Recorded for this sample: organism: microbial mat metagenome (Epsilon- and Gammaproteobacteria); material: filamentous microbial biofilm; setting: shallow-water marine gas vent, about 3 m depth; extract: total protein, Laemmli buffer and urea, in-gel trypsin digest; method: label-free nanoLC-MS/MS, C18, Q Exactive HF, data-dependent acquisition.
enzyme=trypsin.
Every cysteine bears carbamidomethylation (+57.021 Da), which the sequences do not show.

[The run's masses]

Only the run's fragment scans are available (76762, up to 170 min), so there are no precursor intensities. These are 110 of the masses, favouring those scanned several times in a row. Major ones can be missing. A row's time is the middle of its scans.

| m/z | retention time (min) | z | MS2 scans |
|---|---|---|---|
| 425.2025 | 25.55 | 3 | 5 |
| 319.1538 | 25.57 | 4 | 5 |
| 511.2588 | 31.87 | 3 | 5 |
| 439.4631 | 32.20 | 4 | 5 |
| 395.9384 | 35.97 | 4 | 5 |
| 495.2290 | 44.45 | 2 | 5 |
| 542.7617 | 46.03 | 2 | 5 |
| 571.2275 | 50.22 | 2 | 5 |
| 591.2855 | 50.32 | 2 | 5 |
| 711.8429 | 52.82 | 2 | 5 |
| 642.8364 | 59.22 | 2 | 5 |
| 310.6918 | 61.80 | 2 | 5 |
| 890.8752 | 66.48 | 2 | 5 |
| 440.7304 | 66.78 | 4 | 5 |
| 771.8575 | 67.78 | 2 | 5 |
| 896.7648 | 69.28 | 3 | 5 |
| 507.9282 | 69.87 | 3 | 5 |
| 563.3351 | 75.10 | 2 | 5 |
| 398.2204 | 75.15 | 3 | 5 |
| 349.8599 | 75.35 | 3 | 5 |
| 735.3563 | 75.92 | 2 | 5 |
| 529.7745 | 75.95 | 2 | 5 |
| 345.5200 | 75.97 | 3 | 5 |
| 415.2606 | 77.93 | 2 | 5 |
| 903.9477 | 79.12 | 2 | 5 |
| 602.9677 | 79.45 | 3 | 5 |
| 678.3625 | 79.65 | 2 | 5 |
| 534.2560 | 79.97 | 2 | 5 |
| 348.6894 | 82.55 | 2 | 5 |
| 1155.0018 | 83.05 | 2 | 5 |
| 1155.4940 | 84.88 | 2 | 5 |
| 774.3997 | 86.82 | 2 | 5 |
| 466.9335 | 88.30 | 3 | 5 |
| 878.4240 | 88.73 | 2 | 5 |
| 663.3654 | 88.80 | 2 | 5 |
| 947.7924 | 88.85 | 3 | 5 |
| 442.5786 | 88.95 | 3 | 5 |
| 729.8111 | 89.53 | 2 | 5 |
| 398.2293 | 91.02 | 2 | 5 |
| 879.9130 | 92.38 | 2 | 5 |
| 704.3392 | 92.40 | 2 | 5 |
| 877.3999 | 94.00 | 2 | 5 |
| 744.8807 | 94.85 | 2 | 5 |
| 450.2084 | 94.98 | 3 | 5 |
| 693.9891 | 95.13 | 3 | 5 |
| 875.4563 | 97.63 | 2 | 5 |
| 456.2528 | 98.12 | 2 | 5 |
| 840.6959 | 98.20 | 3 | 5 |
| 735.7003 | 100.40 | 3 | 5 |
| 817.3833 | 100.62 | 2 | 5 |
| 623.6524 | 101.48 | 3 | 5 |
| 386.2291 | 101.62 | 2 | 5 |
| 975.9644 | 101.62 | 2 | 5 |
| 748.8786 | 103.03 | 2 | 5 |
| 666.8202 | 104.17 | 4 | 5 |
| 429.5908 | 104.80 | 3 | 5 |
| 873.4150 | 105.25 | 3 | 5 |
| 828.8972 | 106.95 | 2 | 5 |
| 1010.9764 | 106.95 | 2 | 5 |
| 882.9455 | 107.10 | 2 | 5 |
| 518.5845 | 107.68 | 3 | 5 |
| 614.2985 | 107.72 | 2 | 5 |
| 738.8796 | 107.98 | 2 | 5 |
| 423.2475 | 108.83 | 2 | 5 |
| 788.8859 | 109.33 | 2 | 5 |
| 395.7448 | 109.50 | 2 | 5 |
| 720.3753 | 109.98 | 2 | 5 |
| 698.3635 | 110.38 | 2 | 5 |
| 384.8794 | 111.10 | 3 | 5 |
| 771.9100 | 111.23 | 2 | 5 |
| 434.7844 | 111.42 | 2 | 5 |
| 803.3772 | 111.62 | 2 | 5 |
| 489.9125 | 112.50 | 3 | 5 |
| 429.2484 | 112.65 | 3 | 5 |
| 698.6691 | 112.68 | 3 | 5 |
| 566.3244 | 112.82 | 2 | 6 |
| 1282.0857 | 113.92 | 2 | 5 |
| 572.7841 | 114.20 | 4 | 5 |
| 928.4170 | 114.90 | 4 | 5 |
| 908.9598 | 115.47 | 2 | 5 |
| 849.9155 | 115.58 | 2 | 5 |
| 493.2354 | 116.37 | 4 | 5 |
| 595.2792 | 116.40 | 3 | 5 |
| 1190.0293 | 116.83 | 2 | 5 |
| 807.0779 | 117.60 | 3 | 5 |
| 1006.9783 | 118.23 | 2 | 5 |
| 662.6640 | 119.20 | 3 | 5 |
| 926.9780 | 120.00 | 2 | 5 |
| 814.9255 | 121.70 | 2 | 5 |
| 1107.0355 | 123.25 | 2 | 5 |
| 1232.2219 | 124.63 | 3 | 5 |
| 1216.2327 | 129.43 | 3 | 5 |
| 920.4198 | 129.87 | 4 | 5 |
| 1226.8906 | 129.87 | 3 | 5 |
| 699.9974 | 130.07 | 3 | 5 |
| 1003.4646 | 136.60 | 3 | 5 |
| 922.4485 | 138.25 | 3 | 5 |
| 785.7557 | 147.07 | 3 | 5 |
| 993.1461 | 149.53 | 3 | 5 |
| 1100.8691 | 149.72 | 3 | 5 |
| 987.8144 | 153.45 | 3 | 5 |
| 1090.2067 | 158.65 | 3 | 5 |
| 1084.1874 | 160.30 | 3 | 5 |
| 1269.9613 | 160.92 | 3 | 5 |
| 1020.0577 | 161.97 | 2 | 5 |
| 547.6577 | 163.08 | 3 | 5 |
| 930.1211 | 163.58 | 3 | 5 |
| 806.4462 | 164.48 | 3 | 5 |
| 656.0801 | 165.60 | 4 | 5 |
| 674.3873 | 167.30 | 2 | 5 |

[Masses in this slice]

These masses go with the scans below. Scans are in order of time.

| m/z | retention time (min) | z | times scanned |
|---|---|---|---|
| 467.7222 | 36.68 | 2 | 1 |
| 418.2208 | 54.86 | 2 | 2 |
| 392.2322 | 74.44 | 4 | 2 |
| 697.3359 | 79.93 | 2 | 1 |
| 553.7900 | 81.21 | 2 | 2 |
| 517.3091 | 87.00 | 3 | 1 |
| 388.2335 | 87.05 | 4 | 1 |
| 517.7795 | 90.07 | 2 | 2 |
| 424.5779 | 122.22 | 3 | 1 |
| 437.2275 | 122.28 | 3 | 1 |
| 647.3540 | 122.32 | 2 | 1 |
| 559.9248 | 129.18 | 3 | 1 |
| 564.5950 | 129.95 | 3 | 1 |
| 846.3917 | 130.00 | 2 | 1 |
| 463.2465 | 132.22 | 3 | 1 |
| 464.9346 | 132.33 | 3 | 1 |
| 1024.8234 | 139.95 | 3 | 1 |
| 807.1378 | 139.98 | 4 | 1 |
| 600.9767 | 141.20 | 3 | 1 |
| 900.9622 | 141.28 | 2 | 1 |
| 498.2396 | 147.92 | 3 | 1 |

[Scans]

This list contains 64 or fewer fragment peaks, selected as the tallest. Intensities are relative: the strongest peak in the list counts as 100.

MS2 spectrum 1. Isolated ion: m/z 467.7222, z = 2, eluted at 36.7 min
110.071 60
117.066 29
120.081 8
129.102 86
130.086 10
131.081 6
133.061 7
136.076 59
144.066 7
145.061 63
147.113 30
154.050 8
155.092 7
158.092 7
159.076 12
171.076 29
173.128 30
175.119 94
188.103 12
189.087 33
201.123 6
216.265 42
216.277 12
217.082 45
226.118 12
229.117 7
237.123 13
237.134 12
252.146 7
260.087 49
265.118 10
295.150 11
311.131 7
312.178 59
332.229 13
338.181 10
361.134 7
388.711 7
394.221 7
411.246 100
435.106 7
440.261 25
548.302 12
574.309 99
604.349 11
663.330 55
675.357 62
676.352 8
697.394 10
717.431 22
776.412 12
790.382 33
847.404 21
Proposed peptide: SGDTYVHR
How sure: very high
Interpreted peaks: {"110.071": "Imm-H", "117.066": "a(2)", "136.076": "Imm-Y", "145.061": "b(2)", "158.092": "y(1)-NH3", "175.119": "y(1)", "189.087": "int DT-CO", "217.082": "int DT", "237.123": "int TY-CO", "237.134": "int VH", "260.087": "b(3)", "265.118": "int TY", "295.150": "y(2)-NH3", "312.178": "y(2)", "338.181": "y(5) 2+", "361.134": "b(4)", "394.221": "y(3)-NH3", "411.246": "y(3)", "574.309": "y(4)", "675.357": "y(5)", "790.382": "y(6)", "847.404": "y(7)"}

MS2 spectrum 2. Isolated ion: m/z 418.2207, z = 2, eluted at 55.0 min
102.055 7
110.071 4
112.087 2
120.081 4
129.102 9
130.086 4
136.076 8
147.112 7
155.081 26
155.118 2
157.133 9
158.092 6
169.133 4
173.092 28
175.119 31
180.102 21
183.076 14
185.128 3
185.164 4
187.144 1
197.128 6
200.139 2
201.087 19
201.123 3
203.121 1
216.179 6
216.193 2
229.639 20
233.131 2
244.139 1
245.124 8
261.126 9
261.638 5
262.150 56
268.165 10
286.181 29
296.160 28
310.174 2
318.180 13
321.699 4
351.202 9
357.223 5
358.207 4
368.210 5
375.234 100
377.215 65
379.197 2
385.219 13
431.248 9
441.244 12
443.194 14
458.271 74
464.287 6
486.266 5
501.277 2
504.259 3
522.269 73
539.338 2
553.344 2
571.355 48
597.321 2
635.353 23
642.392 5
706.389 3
Proposed peptide: EALM[+15.9949]LSR
How sure: low
Also possible: EALM[+15.9949]ISR (low)
I/L variants: identical fragment masses.
Interpreted peaks, assuming the first: {"102.055": "a(1)", "112.087": "Imm-R-NH3", "157.133": "int AL-CO", "158.092": "y(1)-NH3", "173.092": "a(2)", "175.119": "y(1)", "183.076": "b(2)-H2O", "185.128": "int AL", "201.087": "b(2)", "201.123": "int LS", "229.639": "y(4)-CH4SO 2+", "233.131": "int LM[+15.9949]-CO", "244.139": "y(2)-H2O", "245.124": "y(2)-NH3", "261.126": "int LM[+15.9949]", "261.638": "y(4) 2+", "262.150": "y(2)", "286.181": "y(5)-CH4SO 2+", "296.160": "b(3)-H2O", "318.180": "y(5) 2+", "357.223": "y(3)-H2O", "358.207": "y(3)-NH3", "375.234": "y(3)", "443.194": "b(4)-H2O", "458.271": "y(4)-CH4SO", "504.259": "y(4)-H2O", "522.269": "y(4)", "571.355": "y(5)-CH4SO", "597.321": "b(6)-CH4SO", "635.353": "y(5)", "642.392": "y(6)-CH4SO", "706.389": "y(6)"}

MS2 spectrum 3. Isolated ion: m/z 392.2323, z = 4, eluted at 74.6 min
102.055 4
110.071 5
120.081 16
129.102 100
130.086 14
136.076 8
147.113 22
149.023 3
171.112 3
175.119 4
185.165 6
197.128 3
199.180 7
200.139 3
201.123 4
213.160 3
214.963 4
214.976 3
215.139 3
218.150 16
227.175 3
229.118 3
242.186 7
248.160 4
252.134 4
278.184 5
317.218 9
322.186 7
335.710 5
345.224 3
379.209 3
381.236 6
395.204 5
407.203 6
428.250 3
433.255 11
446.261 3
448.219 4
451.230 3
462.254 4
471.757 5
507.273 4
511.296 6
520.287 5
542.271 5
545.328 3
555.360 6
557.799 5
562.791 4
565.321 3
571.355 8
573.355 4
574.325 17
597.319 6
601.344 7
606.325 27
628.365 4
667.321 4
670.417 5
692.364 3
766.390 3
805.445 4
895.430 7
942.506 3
Proposed peptide: ILKPTAHIM[+15.9949]VEVAK
How sure: very high
Interpreted peaks: {"102.055": "Imm-E", "110.071": "Imm-H", "129.102": "y(1)-H2O", "130.086": "y(1)-NH3", "147.113": "y(1)", "199.180": "a(2)", "200.139": "y(2)-H2O", "201.123": "y(2)-NH3", "218.150": "y(2)", "227.175": "b(2)", "317.218": "y(3)", "322.186": "int AHI", "381.236": "b(7) 2+", "407.203": "int PTAH", "428.250": "y(4)-H2O", "446.261": "y(4)", "471.757": "y(8) 2+", "507.273": "y(9) 2+", "511.296": "b(9) 2+", "520.287": "int PTAHI", "545.328": "y(5)", "557.799": "y(10) 2+", "574.325": "y(11)-CH4SO 2+", "597.319": "y(11)-H2O 2+", "606.325": "y(11) 2+", "628.365": "y(6)-CH4SO", "667.321": "int PTAHIM[+15.9949]", "692.364": "y(6)", "805.445": "y(7)", "942.506": "y(8)"}

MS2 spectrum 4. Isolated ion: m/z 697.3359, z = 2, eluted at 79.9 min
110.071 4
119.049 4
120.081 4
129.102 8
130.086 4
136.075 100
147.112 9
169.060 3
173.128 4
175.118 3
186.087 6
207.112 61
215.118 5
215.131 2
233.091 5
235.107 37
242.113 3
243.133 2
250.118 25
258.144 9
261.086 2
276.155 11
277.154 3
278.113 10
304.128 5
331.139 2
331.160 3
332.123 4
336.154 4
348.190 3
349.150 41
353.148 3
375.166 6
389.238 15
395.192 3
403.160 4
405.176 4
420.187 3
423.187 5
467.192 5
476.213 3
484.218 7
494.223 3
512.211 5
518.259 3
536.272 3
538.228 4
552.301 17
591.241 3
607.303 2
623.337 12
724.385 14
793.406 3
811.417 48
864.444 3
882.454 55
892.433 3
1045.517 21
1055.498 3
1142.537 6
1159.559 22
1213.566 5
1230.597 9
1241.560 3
Proposed peptide: none found

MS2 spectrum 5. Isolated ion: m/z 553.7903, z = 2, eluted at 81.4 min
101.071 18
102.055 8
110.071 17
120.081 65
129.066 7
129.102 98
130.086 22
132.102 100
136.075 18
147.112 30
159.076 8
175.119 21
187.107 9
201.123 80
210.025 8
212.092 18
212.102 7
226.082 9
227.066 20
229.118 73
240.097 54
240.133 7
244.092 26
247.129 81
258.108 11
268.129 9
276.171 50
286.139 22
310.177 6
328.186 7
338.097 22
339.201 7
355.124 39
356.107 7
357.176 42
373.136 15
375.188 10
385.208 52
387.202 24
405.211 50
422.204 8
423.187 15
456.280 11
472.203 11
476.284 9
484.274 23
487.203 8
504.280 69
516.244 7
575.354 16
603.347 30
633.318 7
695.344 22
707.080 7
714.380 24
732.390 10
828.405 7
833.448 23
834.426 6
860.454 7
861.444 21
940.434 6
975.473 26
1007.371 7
Proposed peptide: FKEVVEQDI
How sure: very high
Interpreted peaks: {"101.071": "Imm-Q", "102.055": "Imm-E", "120.081": "Imm-F", "132.102": "y(1)", "229.118": "y(2)-H2O", "240.097": "int EQ-H2O", "244.092": "int QD", "247.129": "y(2)", "258.108": "int EQ", "276.171": "b(2)", "310.177": "int EVV-H2O", "328.186": "int EVV", "355.124": "int EQD-H2O", "357.176": "y(3)-H2O", "373.136": "int EQD", "375.188": "y(3)", "387.202": "b(3)-H2O", "405.211": "b(3)", "456.280": "int KEVV", "472.203": "int VEQD", "476.284": "a(4)", "487.203": "y(4)-NH3", "504.280": "b(4)", "575.354": "a(5)", "603.347": "b(5)", "714.380": "b(6)-H2O", "732.390": "b(6)", "860.454": "b(7)", "975.473": "b(8)"}

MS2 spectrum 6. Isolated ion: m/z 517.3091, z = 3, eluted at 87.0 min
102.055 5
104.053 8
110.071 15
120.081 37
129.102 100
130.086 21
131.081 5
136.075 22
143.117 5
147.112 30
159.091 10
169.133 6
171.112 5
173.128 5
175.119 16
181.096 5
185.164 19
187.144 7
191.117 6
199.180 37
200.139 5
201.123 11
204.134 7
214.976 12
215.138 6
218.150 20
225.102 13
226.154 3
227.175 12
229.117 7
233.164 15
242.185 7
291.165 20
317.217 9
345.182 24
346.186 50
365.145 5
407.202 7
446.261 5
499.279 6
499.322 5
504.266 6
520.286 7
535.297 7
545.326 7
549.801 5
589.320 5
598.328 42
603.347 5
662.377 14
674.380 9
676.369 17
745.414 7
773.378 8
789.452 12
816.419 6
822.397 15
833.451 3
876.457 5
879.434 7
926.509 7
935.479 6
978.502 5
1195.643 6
Compared with scan 3, the neutral mass is about 15.99 Da lighter. Shared peaks include that scan's b(2), y(1), y(2), y(3), y(4) and y(5). Shifted by that mass, divided by the ion's charge: that scan's y(6) to 676.369, y(7) to 789.452, y(8) to 926.509, y(9) 2+ to 499.279, y(10) 2+ to 549.801.
Proposed peptide: ILKPTAHIMVEVAK
How sure: very high
Interpreted peaks: {"102.055": "Imm-E", "104.053": "Imm-M", "110.071": "Imm-H", "129.102": "y(1)-H2O", "130.086": "y(1)-NH3", "147.112": "y(1)", "169.133": "b(3)-H2O 2+", "199.180": "a(2)", "200.139": "y(2)-H2O", "201.123": "y(2)-NH3", "218.150": "y(2)", "227.175": "b(2)", "317.217": "y(3)", "407.202": "int PTAH", "446.261": "y(4)", "499.279": "y(9) 2+", "520.286": "int PTAHI", "545.326": "y(5)", "549.801": "y(10) 2+", "589.320": "y(11)-H2O 2+", "598.328": "y(11) 2+", "662.377": "y(12) 2+", "676.369": "y(6)", "789.452": "y(7)", "926.509": "y(8)", "1195.643": "y(11)"}

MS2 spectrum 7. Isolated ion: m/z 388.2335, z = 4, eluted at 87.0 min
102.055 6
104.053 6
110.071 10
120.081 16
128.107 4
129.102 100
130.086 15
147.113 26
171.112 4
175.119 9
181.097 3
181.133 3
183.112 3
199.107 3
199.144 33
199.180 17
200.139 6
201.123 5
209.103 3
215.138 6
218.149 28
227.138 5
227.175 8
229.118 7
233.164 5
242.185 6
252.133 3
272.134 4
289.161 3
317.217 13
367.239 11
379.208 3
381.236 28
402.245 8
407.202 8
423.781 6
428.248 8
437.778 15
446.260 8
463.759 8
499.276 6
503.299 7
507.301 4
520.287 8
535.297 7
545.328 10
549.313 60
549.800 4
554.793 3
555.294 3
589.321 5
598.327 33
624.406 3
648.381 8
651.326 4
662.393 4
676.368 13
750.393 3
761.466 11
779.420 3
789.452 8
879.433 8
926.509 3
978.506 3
Same neutral mass as scan 6, in a different charge state and at about the same time. Recurring here: that scan's y(4), y(5), y(6), y(7), y(8), y(9) 2+, y(10) 2+ and y(11) 2+.
Proposed peptide: ILKPTAHIMVEVAK
How sure: very high
Interpreted peaks: {"102.055": "Imm-E", "104.053": "Imm-M", "110.071": "Imm-H", "129.102": "y(1)-H2O", "130.086": "y(1)-NH3", "147.113": "y(1)", "171.112": "int VA", "181.097": "int PT-H2O", "199.107": "int PT", "199.180": "a(2)", "200.139": "y(2)-H2O", "201.123": "y(2)-NH3", "209.103": "int AH", "218.149": "y(2)", "227.175": "b(2)", "229.118": "int VE", "242.185": "int LK", "317.217": "y(3)", "381.236": "b(7) 2+", "407.202": "int PTAH", "428.248": "y(4)-H2O", "437.778": "b(8) 2+", "446.260": "y(4)", "463.759": "y(8) 2+", "499.276": "y(9) 2+", "503.299": "b(9) 2+", "520.287": "int PTAHI", "545.328": "y(5)", "549.800": "y(10) 2+", "589.321": "y(11)-H2O 2+", "598.327": "y(11) 2+", "624.406": "b(6)", "651.326": "int PTAHIM", "676.368": "y(6)", "761.466": "b(7)", "789.452": "y(7)", "926.509": "y(8)"}

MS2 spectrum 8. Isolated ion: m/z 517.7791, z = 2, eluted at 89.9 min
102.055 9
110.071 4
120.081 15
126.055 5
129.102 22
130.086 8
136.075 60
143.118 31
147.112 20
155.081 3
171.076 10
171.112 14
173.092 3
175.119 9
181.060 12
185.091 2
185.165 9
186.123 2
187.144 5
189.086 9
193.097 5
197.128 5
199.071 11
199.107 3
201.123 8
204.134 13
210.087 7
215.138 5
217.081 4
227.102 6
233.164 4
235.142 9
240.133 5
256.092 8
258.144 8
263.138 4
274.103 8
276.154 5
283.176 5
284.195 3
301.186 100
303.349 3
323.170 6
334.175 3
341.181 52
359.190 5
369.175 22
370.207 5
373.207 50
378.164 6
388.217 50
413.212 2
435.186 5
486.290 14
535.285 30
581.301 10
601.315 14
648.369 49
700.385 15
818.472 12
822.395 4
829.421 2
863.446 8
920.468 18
Proposed peptide: ESGILFSPGK
How sure: very high
Interpreted peaks: {"102.055": "a(1)", "120.081": "Imm-F", "129.102": "y(1)-H2O", "130.086": "y(1)-NH3", "143.118": "int GI-CO", "147.112": "y(1)", "155.081": "int PG", "171.112": "int GI", "185.091": "int SP", "186.123": "y(2)-H2O", "189.086": "a(2)", "199.071": "b(2)-H2O", "204.134": "y(2)", "217.081": "b(2)", "240.133": "int SGI-H2O", "256.092": "b(3)-H2O", "258.144": "int SGI", "274.103": "b(3)", "283.176": "y(3)-H2O", "284.195": "int GIL", "301.186": "y(3)", "369.175": "b(4)-H2O", "370.207": "y(4)-H2O", "388.217": "y(4)", "535.285": "y(5)", "648.369": "y(6)", "818.472": "y(8)"}

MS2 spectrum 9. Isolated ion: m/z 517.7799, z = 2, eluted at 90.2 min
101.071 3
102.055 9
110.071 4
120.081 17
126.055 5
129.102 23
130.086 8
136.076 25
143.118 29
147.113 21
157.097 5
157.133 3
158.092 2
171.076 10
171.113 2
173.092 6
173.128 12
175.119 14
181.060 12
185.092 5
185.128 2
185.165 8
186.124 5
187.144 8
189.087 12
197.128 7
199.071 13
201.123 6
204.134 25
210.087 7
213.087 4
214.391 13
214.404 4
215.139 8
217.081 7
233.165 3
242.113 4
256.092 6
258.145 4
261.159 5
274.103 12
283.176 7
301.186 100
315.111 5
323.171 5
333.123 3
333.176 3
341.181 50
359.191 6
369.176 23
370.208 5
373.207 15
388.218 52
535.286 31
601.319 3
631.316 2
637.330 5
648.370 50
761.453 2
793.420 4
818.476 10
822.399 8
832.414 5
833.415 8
The same precursor as scan 8 and at about the same time. Shared peaks include that scan's b(3), y(1), y(2), y(3), y(4), y(5), y(6) and y(8).
Proposed peptide: ESGILFSPGK
How sure: very high
Interpreted peaks: {"102.055": "a(1)", "120.081": "Imm-F", "129.102": "y(1)-H2O", "130.086": "y(1)-NH3", "143.118": "int GI-CO", "147.113": "y(1)", "157.097": "int SP-CO", "171.113": "int GI", "185.092": "int SP", "186.124": "y(2)-H2O", "189.087": "a(2)", "199.071": "b(2)-H2O", "204.134": "y(2)", "217.081": "b(2)", "233.165": "int LF-CO", "242.113": "int SPG", "256.092": "b(3)-H2O", "258.145": "int SGI", "261.159": "int LF", "274.103": "b(3)", "283.176": "y(3)-H2O", "301.186": "y(3)", "369.176": "b(4)-H2O", "370.208": "y(4)-H2O", "388.218": "y(4)", "535.286": "y(5)", "648.370": "y(6)", "761.453": "y(7)", "818.476": "y(8)"}

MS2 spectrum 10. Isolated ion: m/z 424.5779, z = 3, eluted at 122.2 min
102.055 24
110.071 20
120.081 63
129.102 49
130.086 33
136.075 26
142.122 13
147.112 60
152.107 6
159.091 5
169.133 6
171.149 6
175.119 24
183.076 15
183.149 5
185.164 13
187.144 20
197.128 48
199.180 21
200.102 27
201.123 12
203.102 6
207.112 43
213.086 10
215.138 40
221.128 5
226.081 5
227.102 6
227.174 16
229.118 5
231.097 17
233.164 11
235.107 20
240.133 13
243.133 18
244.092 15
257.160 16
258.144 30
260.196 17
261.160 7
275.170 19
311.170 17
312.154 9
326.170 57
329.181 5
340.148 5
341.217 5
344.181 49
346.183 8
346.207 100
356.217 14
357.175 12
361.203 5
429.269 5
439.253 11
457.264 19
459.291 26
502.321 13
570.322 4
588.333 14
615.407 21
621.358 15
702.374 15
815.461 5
Proposed peptide: LTELLNEIAQK
How sure: very high
Interpreted peaks: {"102.055": "Imm-E", "129.102": "y(1)-H2O", "130.086": "y(1)-NH3", "147.112": "y(1)", "187.144": "a(2)", "197.128": "b(2)-H2O", "199.180": "int LL-CO", "200.102": "int AQ", "203.102": "int TE-CO", "213.086": "int TE-H2O", "215.138": "b(2)", "226.081": "int NE-H2O", "227.174": "int LL", "231.097": "int TE", "243.133": "int EL", "244.092": "int NE", "257.160": "y(2)-H2O", "258.144": "y(2)-NH3", "275.170": "y(2)", "326.170": "b(3)-H2O", "329.181": "y(3)-NH3", "341.217": "int LLN", "344.181": "b(3)", "346.207": "y(3)", "356.217": "int ELL", "357.175": "int LNE", "429.269": "a(4)", "439.253": "b(4)-H2O", "457.264": "b(4)", "459.291": "y(4)", "570.322": "y(5)-H2O", "588.333": "y(5)", "702.374": "y(6)", "815.461": "y(7)"}

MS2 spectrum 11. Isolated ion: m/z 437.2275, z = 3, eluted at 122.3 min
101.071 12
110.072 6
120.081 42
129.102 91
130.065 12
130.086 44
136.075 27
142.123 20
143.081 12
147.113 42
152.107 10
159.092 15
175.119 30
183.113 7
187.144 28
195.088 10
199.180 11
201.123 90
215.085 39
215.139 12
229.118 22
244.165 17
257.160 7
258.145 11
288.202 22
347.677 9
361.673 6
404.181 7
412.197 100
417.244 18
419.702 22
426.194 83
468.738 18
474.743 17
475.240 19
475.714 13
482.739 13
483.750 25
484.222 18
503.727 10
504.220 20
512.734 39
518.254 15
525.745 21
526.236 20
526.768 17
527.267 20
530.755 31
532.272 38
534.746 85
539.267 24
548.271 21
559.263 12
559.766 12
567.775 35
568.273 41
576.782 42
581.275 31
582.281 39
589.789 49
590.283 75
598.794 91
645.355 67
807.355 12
Proposed peptide: LTELLNEIAQK + a calcium ion in place of two protons (+37.947 Da) (site open)
How sure: low
Interpreted peaks: {"101.071": "Imm-Q", "129.102": "y(1)-H2O", "130.086": "y(1)-NH3", "147.113": "y(1)", "187.144": "a(2)", "215.139": "b(2)", "257.160": "y(2)-H2O", "258.145": "y(2)-NH3", "474.743": "y(8)-H2O 2+", "475.240": "y(8)-NH3 2+", "483.750": "y(8) 2+", "539.267": "y(9)-H2O 2+", "548.271": "y(9) 2+", "589.789": "y(10)-H2O 2+", "590.283": "y(10)-NH3 2+", "598.794": "y(10) 2+"}

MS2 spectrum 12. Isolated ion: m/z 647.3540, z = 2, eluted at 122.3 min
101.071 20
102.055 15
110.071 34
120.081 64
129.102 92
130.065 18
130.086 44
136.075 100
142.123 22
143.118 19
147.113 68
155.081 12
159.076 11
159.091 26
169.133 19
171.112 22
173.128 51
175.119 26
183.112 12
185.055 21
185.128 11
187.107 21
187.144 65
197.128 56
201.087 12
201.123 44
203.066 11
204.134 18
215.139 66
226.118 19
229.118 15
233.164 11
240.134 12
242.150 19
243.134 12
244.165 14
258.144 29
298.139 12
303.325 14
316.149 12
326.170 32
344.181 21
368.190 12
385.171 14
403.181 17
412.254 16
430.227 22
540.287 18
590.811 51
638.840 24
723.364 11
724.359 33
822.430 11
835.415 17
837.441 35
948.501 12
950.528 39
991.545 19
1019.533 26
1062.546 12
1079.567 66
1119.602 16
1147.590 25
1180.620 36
Compared with scan 10, this peptide measures about 21.98 Da heavier. Shared peaks include scan 10's b(2), b(3) and y(1). Shifted by that mass: scan 10's y(6) to 724.359, y(7) to 837.441.
Proposed peptide: LTELLNEIAQK with a sodium ion in place of a proton (+21.982 Da) (unlocalised)
How sure: high
Interpreted peaks: {"101.071": "Imm-Q", "102.055": "Imm-E", "129.102": "y(1)-H2O", "130.086": "y(1)-NH3", "147.113": "y(1)", "185.128": "int IA", "187.144": "a(2)", "197.128": "b(2)-H2O", "215.139": "b(2)", "243.134": "int EL", "258.144": "y(2)-NH3", "326.170": "b(3)-H2O", "344.181": "b(3)", "540.287": "y(9) 2+", "590.811": "y(10) 2+", "638.840": "prec-NH3 2+", "724.359": "y(6)", "835.415": "b(7)", "837.441": "y(7)", "948.501": "b(8)", "950.528": "y(8)", "991.545": "a(9)", "1019.533": "b(9)", "1062.546": "y(9)-NH3", "1079.567": "y(9)", "1119.602": "a(10)", "1147.590": "b(10)", "1180.620": "y(10)"}

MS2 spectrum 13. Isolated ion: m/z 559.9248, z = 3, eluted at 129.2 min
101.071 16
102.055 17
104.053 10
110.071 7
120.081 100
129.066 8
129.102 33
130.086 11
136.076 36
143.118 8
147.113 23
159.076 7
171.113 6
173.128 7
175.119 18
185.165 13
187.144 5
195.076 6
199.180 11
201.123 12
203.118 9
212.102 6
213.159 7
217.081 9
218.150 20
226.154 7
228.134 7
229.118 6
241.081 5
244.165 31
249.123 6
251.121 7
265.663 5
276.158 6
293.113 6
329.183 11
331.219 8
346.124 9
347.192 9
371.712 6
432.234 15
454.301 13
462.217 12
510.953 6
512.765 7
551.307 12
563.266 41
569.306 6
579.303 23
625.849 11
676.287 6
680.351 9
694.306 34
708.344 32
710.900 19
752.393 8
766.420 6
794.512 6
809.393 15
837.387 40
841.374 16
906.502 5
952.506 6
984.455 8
Proposed peptide: GRFAFEEFMTDEAK
How sure: very high
Interpreted peaks: {"102.055": "Imm-E", "104.053": "Imm-M", "120.081": "Imm-F", "129.102": "y(1)-H2O", "130.086": "y(1)-NH3", "147.113": "y(1)", "201.123": "y(2)-NH3", "217.081": "int TD", "218.150": "y(2)", "329.183": "y(3)-H2O", "346.124": "int TDE", "347.192": "y(3)", "432.234": "b(4)", "462.217": "y(4)", "551.307": "a(5)", "563.266": "y(5)", "579.303": "b(5)", "680.351": "a(6)", "694.306": "y(6)", "708.344": "b(6)", "809.393": "a(7)", "837.387": "b(7)", "841.374": "y(7)", "984.455": "b(8)"}

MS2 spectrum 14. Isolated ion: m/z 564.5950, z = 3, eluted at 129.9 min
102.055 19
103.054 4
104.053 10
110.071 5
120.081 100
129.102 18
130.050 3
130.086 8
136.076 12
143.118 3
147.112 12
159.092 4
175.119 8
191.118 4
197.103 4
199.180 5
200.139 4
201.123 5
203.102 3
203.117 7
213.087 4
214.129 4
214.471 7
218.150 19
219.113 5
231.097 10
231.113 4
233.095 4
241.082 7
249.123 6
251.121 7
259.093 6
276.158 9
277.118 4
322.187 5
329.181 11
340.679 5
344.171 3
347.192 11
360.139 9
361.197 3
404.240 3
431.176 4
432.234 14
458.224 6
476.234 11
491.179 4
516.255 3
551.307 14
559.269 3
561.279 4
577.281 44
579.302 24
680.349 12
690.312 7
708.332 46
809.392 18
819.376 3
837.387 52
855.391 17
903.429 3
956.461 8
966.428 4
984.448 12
Proposed peptide: unassigned

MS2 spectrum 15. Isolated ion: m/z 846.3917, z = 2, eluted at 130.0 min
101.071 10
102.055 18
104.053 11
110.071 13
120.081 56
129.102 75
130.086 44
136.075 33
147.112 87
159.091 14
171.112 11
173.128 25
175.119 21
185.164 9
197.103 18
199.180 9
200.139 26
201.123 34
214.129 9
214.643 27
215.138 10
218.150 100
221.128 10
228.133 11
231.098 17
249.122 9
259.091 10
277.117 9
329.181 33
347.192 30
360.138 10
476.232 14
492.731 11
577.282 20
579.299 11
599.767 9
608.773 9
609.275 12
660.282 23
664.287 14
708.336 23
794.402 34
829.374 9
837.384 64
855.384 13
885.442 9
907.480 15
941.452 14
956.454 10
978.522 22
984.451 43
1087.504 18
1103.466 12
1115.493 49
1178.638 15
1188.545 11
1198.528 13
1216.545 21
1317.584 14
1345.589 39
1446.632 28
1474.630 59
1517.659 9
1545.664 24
Proposed peptide: unidentified

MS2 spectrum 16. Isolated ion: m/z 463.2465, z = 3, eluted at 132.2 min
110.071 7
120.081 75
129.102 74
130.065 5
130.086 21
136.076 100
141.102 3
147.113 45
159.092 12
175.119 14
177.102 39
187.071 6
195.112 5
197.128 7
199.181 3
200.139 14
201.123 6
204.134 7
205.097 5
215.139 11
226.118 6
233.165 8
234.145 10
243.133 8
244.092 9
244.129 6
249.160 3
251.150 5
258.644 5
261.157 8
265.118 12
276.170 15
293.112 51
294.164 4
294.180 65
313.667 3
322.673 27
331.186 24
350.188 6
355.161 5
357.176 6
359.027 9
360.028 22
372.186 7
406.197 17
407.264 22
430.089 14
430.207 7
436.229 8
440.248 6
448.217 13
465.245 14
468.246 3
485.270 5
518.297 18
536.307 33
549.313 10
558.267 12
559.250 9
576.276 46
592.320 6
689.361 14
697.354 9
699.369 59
Proposed peptide: unidentified

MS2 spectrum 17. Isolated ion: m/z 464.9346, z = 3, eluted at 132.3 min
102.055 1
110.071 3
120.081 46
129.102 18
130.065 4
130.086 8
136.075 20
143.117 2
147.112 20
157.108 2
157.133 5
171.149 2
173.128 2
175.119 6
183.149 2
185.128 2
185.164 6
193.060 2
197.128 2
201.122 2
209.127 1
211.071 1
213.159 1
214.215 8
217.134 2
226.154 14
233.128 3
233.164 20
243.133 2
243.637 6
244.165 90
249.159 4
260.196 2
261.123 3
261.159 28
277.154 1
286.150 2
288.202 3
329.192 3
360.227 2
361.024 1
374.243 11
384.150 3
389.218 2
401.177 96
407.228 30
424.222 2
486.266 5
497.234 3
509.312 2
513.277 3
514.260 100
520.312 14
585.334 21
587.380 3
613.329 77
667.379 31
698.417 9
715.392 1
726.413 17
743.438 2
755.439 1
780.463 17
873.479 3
Proposed peptide: REDIVIFLYPK
How sure: very high
Interpreted peaks: {"102.055": "Imm-E", "120.081": "Imm-F", "129.102": "y(1)-H2O", "130.086": "y(1)-NH3", "136.075": "Imm-Y", "147.112": "y(1)", "185.164": "int IV-CO", "213.159": "int IV", "226.154": "y(2)-H2O", "233.128": "int YP-CO", "233.164": "int IF-CO", "244.165": "y(2)", "249.159": "int LY-CO", "261.123": "int YP", "261.159": "int IF", "277.154": "int LY", "286.150": "b(2)", "360.227": "int VIF", "374.243": "int IFL", "384.150": "b(3)-NH3", "389.218": "y(3)-H2O", "401.177": "b(3)", "407.228": "y(3)", "424.222": "int FLY", "486.266": "a(4)", "497.234": "b(4)-NH3", "514.260": "b(4)", "520.312": "y(4)", "585.334": "a(5)", "613.329": "b(5)", "667.379": "y(5)", "698.417": "a(6)", "726.413": "b(6)", "780.463": "y(6)", "873.479": "b(7)"}

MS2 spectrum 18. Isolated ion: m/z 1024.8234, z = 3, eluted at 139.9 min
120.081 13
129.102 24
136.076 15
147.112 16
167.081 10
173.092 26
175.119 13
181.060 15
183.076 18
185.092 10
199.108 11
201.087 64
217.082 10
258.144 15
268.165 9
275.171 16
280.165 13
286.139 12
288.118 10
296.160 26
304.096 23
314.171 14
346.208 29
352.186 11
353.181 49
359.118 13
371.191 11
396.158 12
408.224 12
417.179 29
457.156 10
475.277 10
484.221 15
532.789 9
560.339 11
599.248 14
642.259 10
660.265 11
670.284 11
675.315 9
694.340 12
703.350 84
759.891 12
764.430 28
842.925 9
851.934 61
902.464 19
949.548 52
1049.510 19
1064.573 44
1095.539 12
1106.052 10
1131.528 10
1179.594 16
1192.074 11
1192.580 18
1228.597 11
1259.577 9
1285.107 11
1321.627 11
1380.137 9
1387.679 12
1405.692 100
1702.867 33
Proposed peptide: EAMGMDAGDIFM[+15.9949]TPALPEDN[+0.9840]GKGFTLAQK
How sure: high
Interpreted peaks: {"120.081": "Imm-F", "129.102": "y(1)-H2O", "147.112": "y(1)", "173.092": "a(2)", "183.076": "b(2)-H2O", "199.108": "int TP", "201.087": "b(2)", "258.144": "y(2)-NH3", "275.171": "y(2)", "286.139": "int GDI", "304.096": "int GMD", "346.208": "y(3)", "359.118": "int DAGD", "396.158": "int FM[+15.9949]T", "417.179": "int M[+15.9949]TPA", "457.156": "int PEDN[+0.9840]", "475.277": "y(9) 2+", "532.789": "y(10) 2+", "560.339": "y(5)", "694.340": "y(13)-H2O 2+", "703.350": "y(13) 2+", "759.891": "y(14) 2+", "764.430": "y(7)", "949.548": "y(9)", "1064.573": "y(10)", "1179.594": "y(11)", "1387.679": "y(13)-H2O", "1405.692": "y(13)"}

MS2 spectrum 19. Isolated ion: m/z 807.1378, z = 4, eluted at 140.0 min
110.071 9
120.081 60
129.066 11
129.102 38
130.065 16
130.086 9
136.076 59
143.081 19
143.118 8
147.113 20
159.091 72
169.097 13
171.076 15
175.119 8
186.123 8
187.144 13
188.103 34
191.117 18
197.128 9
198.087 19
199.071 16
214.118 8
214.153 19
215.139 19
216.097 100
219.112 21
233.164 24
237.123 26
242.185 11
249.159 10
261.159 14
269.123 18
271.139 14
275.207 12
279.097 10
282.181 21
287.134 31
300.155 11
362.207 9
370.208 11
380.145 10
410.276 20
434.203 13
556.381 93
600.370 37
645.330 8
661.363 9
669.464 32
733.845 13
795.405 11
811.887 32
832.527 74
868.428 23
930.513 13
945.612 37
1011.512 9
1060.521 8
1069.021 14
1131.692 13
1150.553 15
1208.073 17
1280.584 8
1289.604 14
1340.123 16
Proposed peptide: NTAFLTYDYDDSSKDDDQWLYLPALKK
How sure: very high
Interpreted peaks: {"120.081": "Imm-F", "129.102": "y(1)-H2O", "130.086": "y(1)-NH3", "136.076": "Imm-Y", "147.113": "y(1)", "159.091": "Imm-W", "169.097": "int PA", "187.144": "int LT-CO", "188.103": "a(2)", "191.117": "int AF-CO", "197.128": "int LT-H2O", "198.087": "b(2)-H2O", "199.071": "b(2)-NH3", "215.139": "int LT", "216.097": "b(2)", "219.112": "int AF", "233.164": "int FL-CO", "242.185": "int LK", "261.159": "int FL", "269.123": "b(3)-H2O", "275.207": "y(2)", "279.097": "int YD", "282.181": "int LPA", "287.134": "b(3)", "362.207": "int FLT", "380.145": "int TYD", "410.276": "int PALK", "434.203": "b(4)", "556.381": "y(5)", "669.464": "y(6)", "832.527": "y(7)", "945.612": "y(8)", "1011.512": "y(17) 2+", "1069.021": "y(18) 2+", "1131.692": "y(9)", "1150.553": "y(19) 2+", "1208.073": "y(20) 2+", "1280.584": "y(21)-H2O 2+", "1289.604": "y(21) 2+", "1340.123": "y(22) 2+"}

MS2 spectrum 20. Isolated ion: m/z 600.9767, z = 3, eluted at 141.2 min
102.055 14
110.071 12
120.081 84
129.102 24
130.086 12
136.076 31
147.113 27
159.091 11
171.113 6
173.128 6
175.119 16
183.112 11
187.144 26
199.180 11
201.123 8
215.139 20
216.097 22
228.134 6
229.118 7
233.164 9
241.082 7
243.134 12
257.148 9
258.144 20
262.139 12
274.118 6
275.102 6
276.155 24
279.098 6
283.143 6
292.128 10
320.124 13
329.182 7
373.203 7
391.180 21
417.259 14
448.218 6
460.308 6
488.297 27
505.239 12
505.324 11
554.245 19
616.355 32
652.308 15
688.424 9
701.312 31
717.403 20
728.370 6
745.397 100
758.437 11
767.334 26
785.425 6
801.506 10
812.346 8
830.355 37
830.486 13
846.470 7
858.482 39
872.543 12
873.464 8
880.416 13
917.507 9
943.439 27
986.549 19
Proposed peptide: RFIAQELIEFYDEK
How sure: very high
Interpreted peaks: {"102.055": "Imm-E", "120.081": "Imm-F", "129.102": "y(1)-H2O", "130.086": "y(1)-NH3", "136.076": "Imm-Y", "147.113": "y(1)", "215.139": "int EL-CO", "243.134": "int EL", "258.144": "y(2)-H2O", "276.155": "y(2)", "279.098": "int YD", "373.203": "b(6) 2+", "391.180": "y(3)", "417.259": "b(3)", "488.297": "b(4)", "554.245": "y(4)", "616.355": "b(5)", "701.312": "y(5)", "717.403": "a(6)", "728.370": "b(6)-NH3", "745.397": "b(6)", "812.346": "y(6)-H2O", "830.355": "y(6)", "830.486": "a(7)", "858.482": "b(7)", "943.439": "y(7)"}

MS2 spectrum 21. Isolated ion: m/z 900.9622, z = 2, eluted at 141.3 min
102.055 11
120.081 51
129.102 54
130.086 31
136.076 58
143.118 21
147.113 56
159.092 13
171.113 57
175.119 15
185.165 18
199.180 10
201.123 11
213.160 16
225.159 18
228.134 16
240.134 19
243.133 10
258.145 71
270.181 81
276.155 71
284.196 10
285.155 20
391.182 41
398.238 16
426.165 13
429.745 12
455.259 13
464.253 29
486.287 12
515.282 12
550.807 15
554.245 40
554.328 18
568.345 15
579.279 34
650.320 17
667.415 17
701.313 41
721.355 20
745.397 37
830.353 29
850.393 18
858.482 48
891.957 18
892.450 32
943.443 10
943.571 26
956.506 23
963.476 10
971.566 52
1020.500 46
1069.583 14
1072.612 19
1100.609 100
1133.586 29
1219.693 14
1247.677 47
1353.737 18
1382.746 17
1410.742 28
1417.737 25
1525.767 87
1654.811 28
Same neutral mass as scan 20, in a different charge state and at about the same time. The peaks in common include that scan's b(7), y(1), y(2), y(3), y(4), y(5), y(6) and y(7).
Proposed peptide: RFIAQELIEFYDEK
How sure: very high
Interpreted peaks: {"102.055": "Imm-E", "120.081": "Imm-F", "129.102": "y(1)-H2O", "130.086": "y(1)-NH3", "136.076": "Imm-Y", "147.113": "y(1)", "243.133": "int EL", "258.145": "y(2)-H2O", "276.155": "y(2)", "391.182": "y(3)", "426.165": "int FYD", "429.745": "b(7) 2+", "486.287": "b(8) 2+", "550.807": "b(9) 2+", "554.245": "y(4)", "701.313": "y(5)", "745.397": "b(6)", "830.353": "y(6)", "858.482": "b(7)", "891.957": "prec-H2O 2+", "892.450": "prec-NH3 2+", "943.443": "y(7)", "943.571": "a(8)", "971.566": "b(8)", "1072.612": "a(9)", "1100.609": "b(9)", "1247.677": "b(10)", "1382.746": "a(11)", "1410.742": "b(11)", "1525.767": "b(12)", "1654.811": "b(13)"}

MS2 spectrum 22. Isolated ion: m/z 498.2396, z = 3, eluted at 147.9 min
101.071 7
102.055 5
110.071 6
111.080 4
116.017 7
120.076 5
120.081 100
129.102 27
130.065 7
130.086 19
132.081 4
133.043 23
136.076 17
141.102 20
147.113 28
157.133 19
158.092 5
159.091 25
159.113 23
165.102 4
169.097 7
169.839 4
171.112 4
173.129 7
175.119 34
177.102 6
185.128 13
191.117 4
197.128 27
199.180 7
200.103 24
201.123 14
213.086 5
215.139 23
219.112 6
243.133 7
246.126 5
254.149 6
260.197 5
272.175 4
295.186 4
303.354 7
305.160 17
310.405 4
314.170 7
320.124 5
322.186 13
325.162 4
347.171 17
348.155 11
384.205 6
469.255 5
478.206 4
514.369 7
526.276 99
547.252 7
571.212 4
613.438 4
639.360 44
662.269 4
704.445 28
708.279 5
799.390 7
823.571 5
Proposed peptide: AQFAEFCIGFFR
How sure: very high
Interpreted peaks: {"101.071": "Imm-Q", "102.055": "Imm-E", "120.081": "Imm-F", "133.043": "Imm-C(cam)", "158.092": "y(1)-NH3", "171.112": "int IG", "175.119": "y(1)", "191.117": "int FA-CO", "200.103": "b(2)", "219.112": "int FA", "305.160": "y(2)-NH3", "322.186": "y(2)", "347.171": "b(3)", "348.155": "int FAE", "469.255": "y(3)", "526.276": "y(4)", "547.252": "b(5)", "639.360": "y(5)", "799.390": "y(6)"}

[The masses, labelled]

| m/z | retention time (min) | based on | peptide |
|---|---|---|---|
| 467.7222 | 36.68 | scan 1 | SGDTYVHR |
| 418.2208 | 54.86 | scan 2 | EALM[+15.9949]LSR (I or L uncertain) |
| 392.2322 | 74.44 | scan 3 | ILKPTAHIM[+15.9949]VEVAK |
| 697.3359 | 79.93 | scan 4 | unknown |
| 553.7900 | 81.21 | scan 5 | FKEVVEQDI |
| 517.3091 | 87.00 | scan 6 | ILKPTAHIMVEVAK |
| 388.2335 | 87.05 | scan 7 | ILKPTAHIMVEVAK |
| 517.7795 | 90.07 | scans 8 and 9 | ESGILFSPGK |
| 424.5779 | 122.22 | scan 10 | LTELLNEIAQK |
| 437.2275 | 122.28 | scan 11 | LTELLNEIAQK plus a calcium ion in place of two protons (+37.947 Da), site not determined (only a guess) |
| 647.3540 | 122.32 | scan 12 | LTELLNEIAQK, carrying a sodium ion in place of a proton (+21.982 Da) at an undetermined site |
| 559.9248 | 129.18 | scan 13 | GRFAFEEFMTDEAK |
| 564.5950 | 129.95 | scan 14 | unknown |
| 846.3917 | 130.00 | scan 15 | unknown |
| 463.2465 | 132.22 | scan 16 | unknown |
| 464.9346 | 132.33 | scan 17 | REDIVIFLYPK |
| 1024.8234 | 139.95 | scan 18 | EAMGMDAGDIFM[+15.9949]TPALPEDN[+0.9840]GKGFTLAQK |
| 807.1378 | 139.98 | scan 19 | NTAFLTYDYDDSSKDDDQWLYLPALKK |
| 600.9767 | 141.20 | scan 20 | RFIAQELIEFYDEK |
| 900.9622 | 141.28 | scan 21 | RFIAQELIEFYDEK |
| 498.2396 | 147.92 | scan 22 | AQFAEFCIGFFR |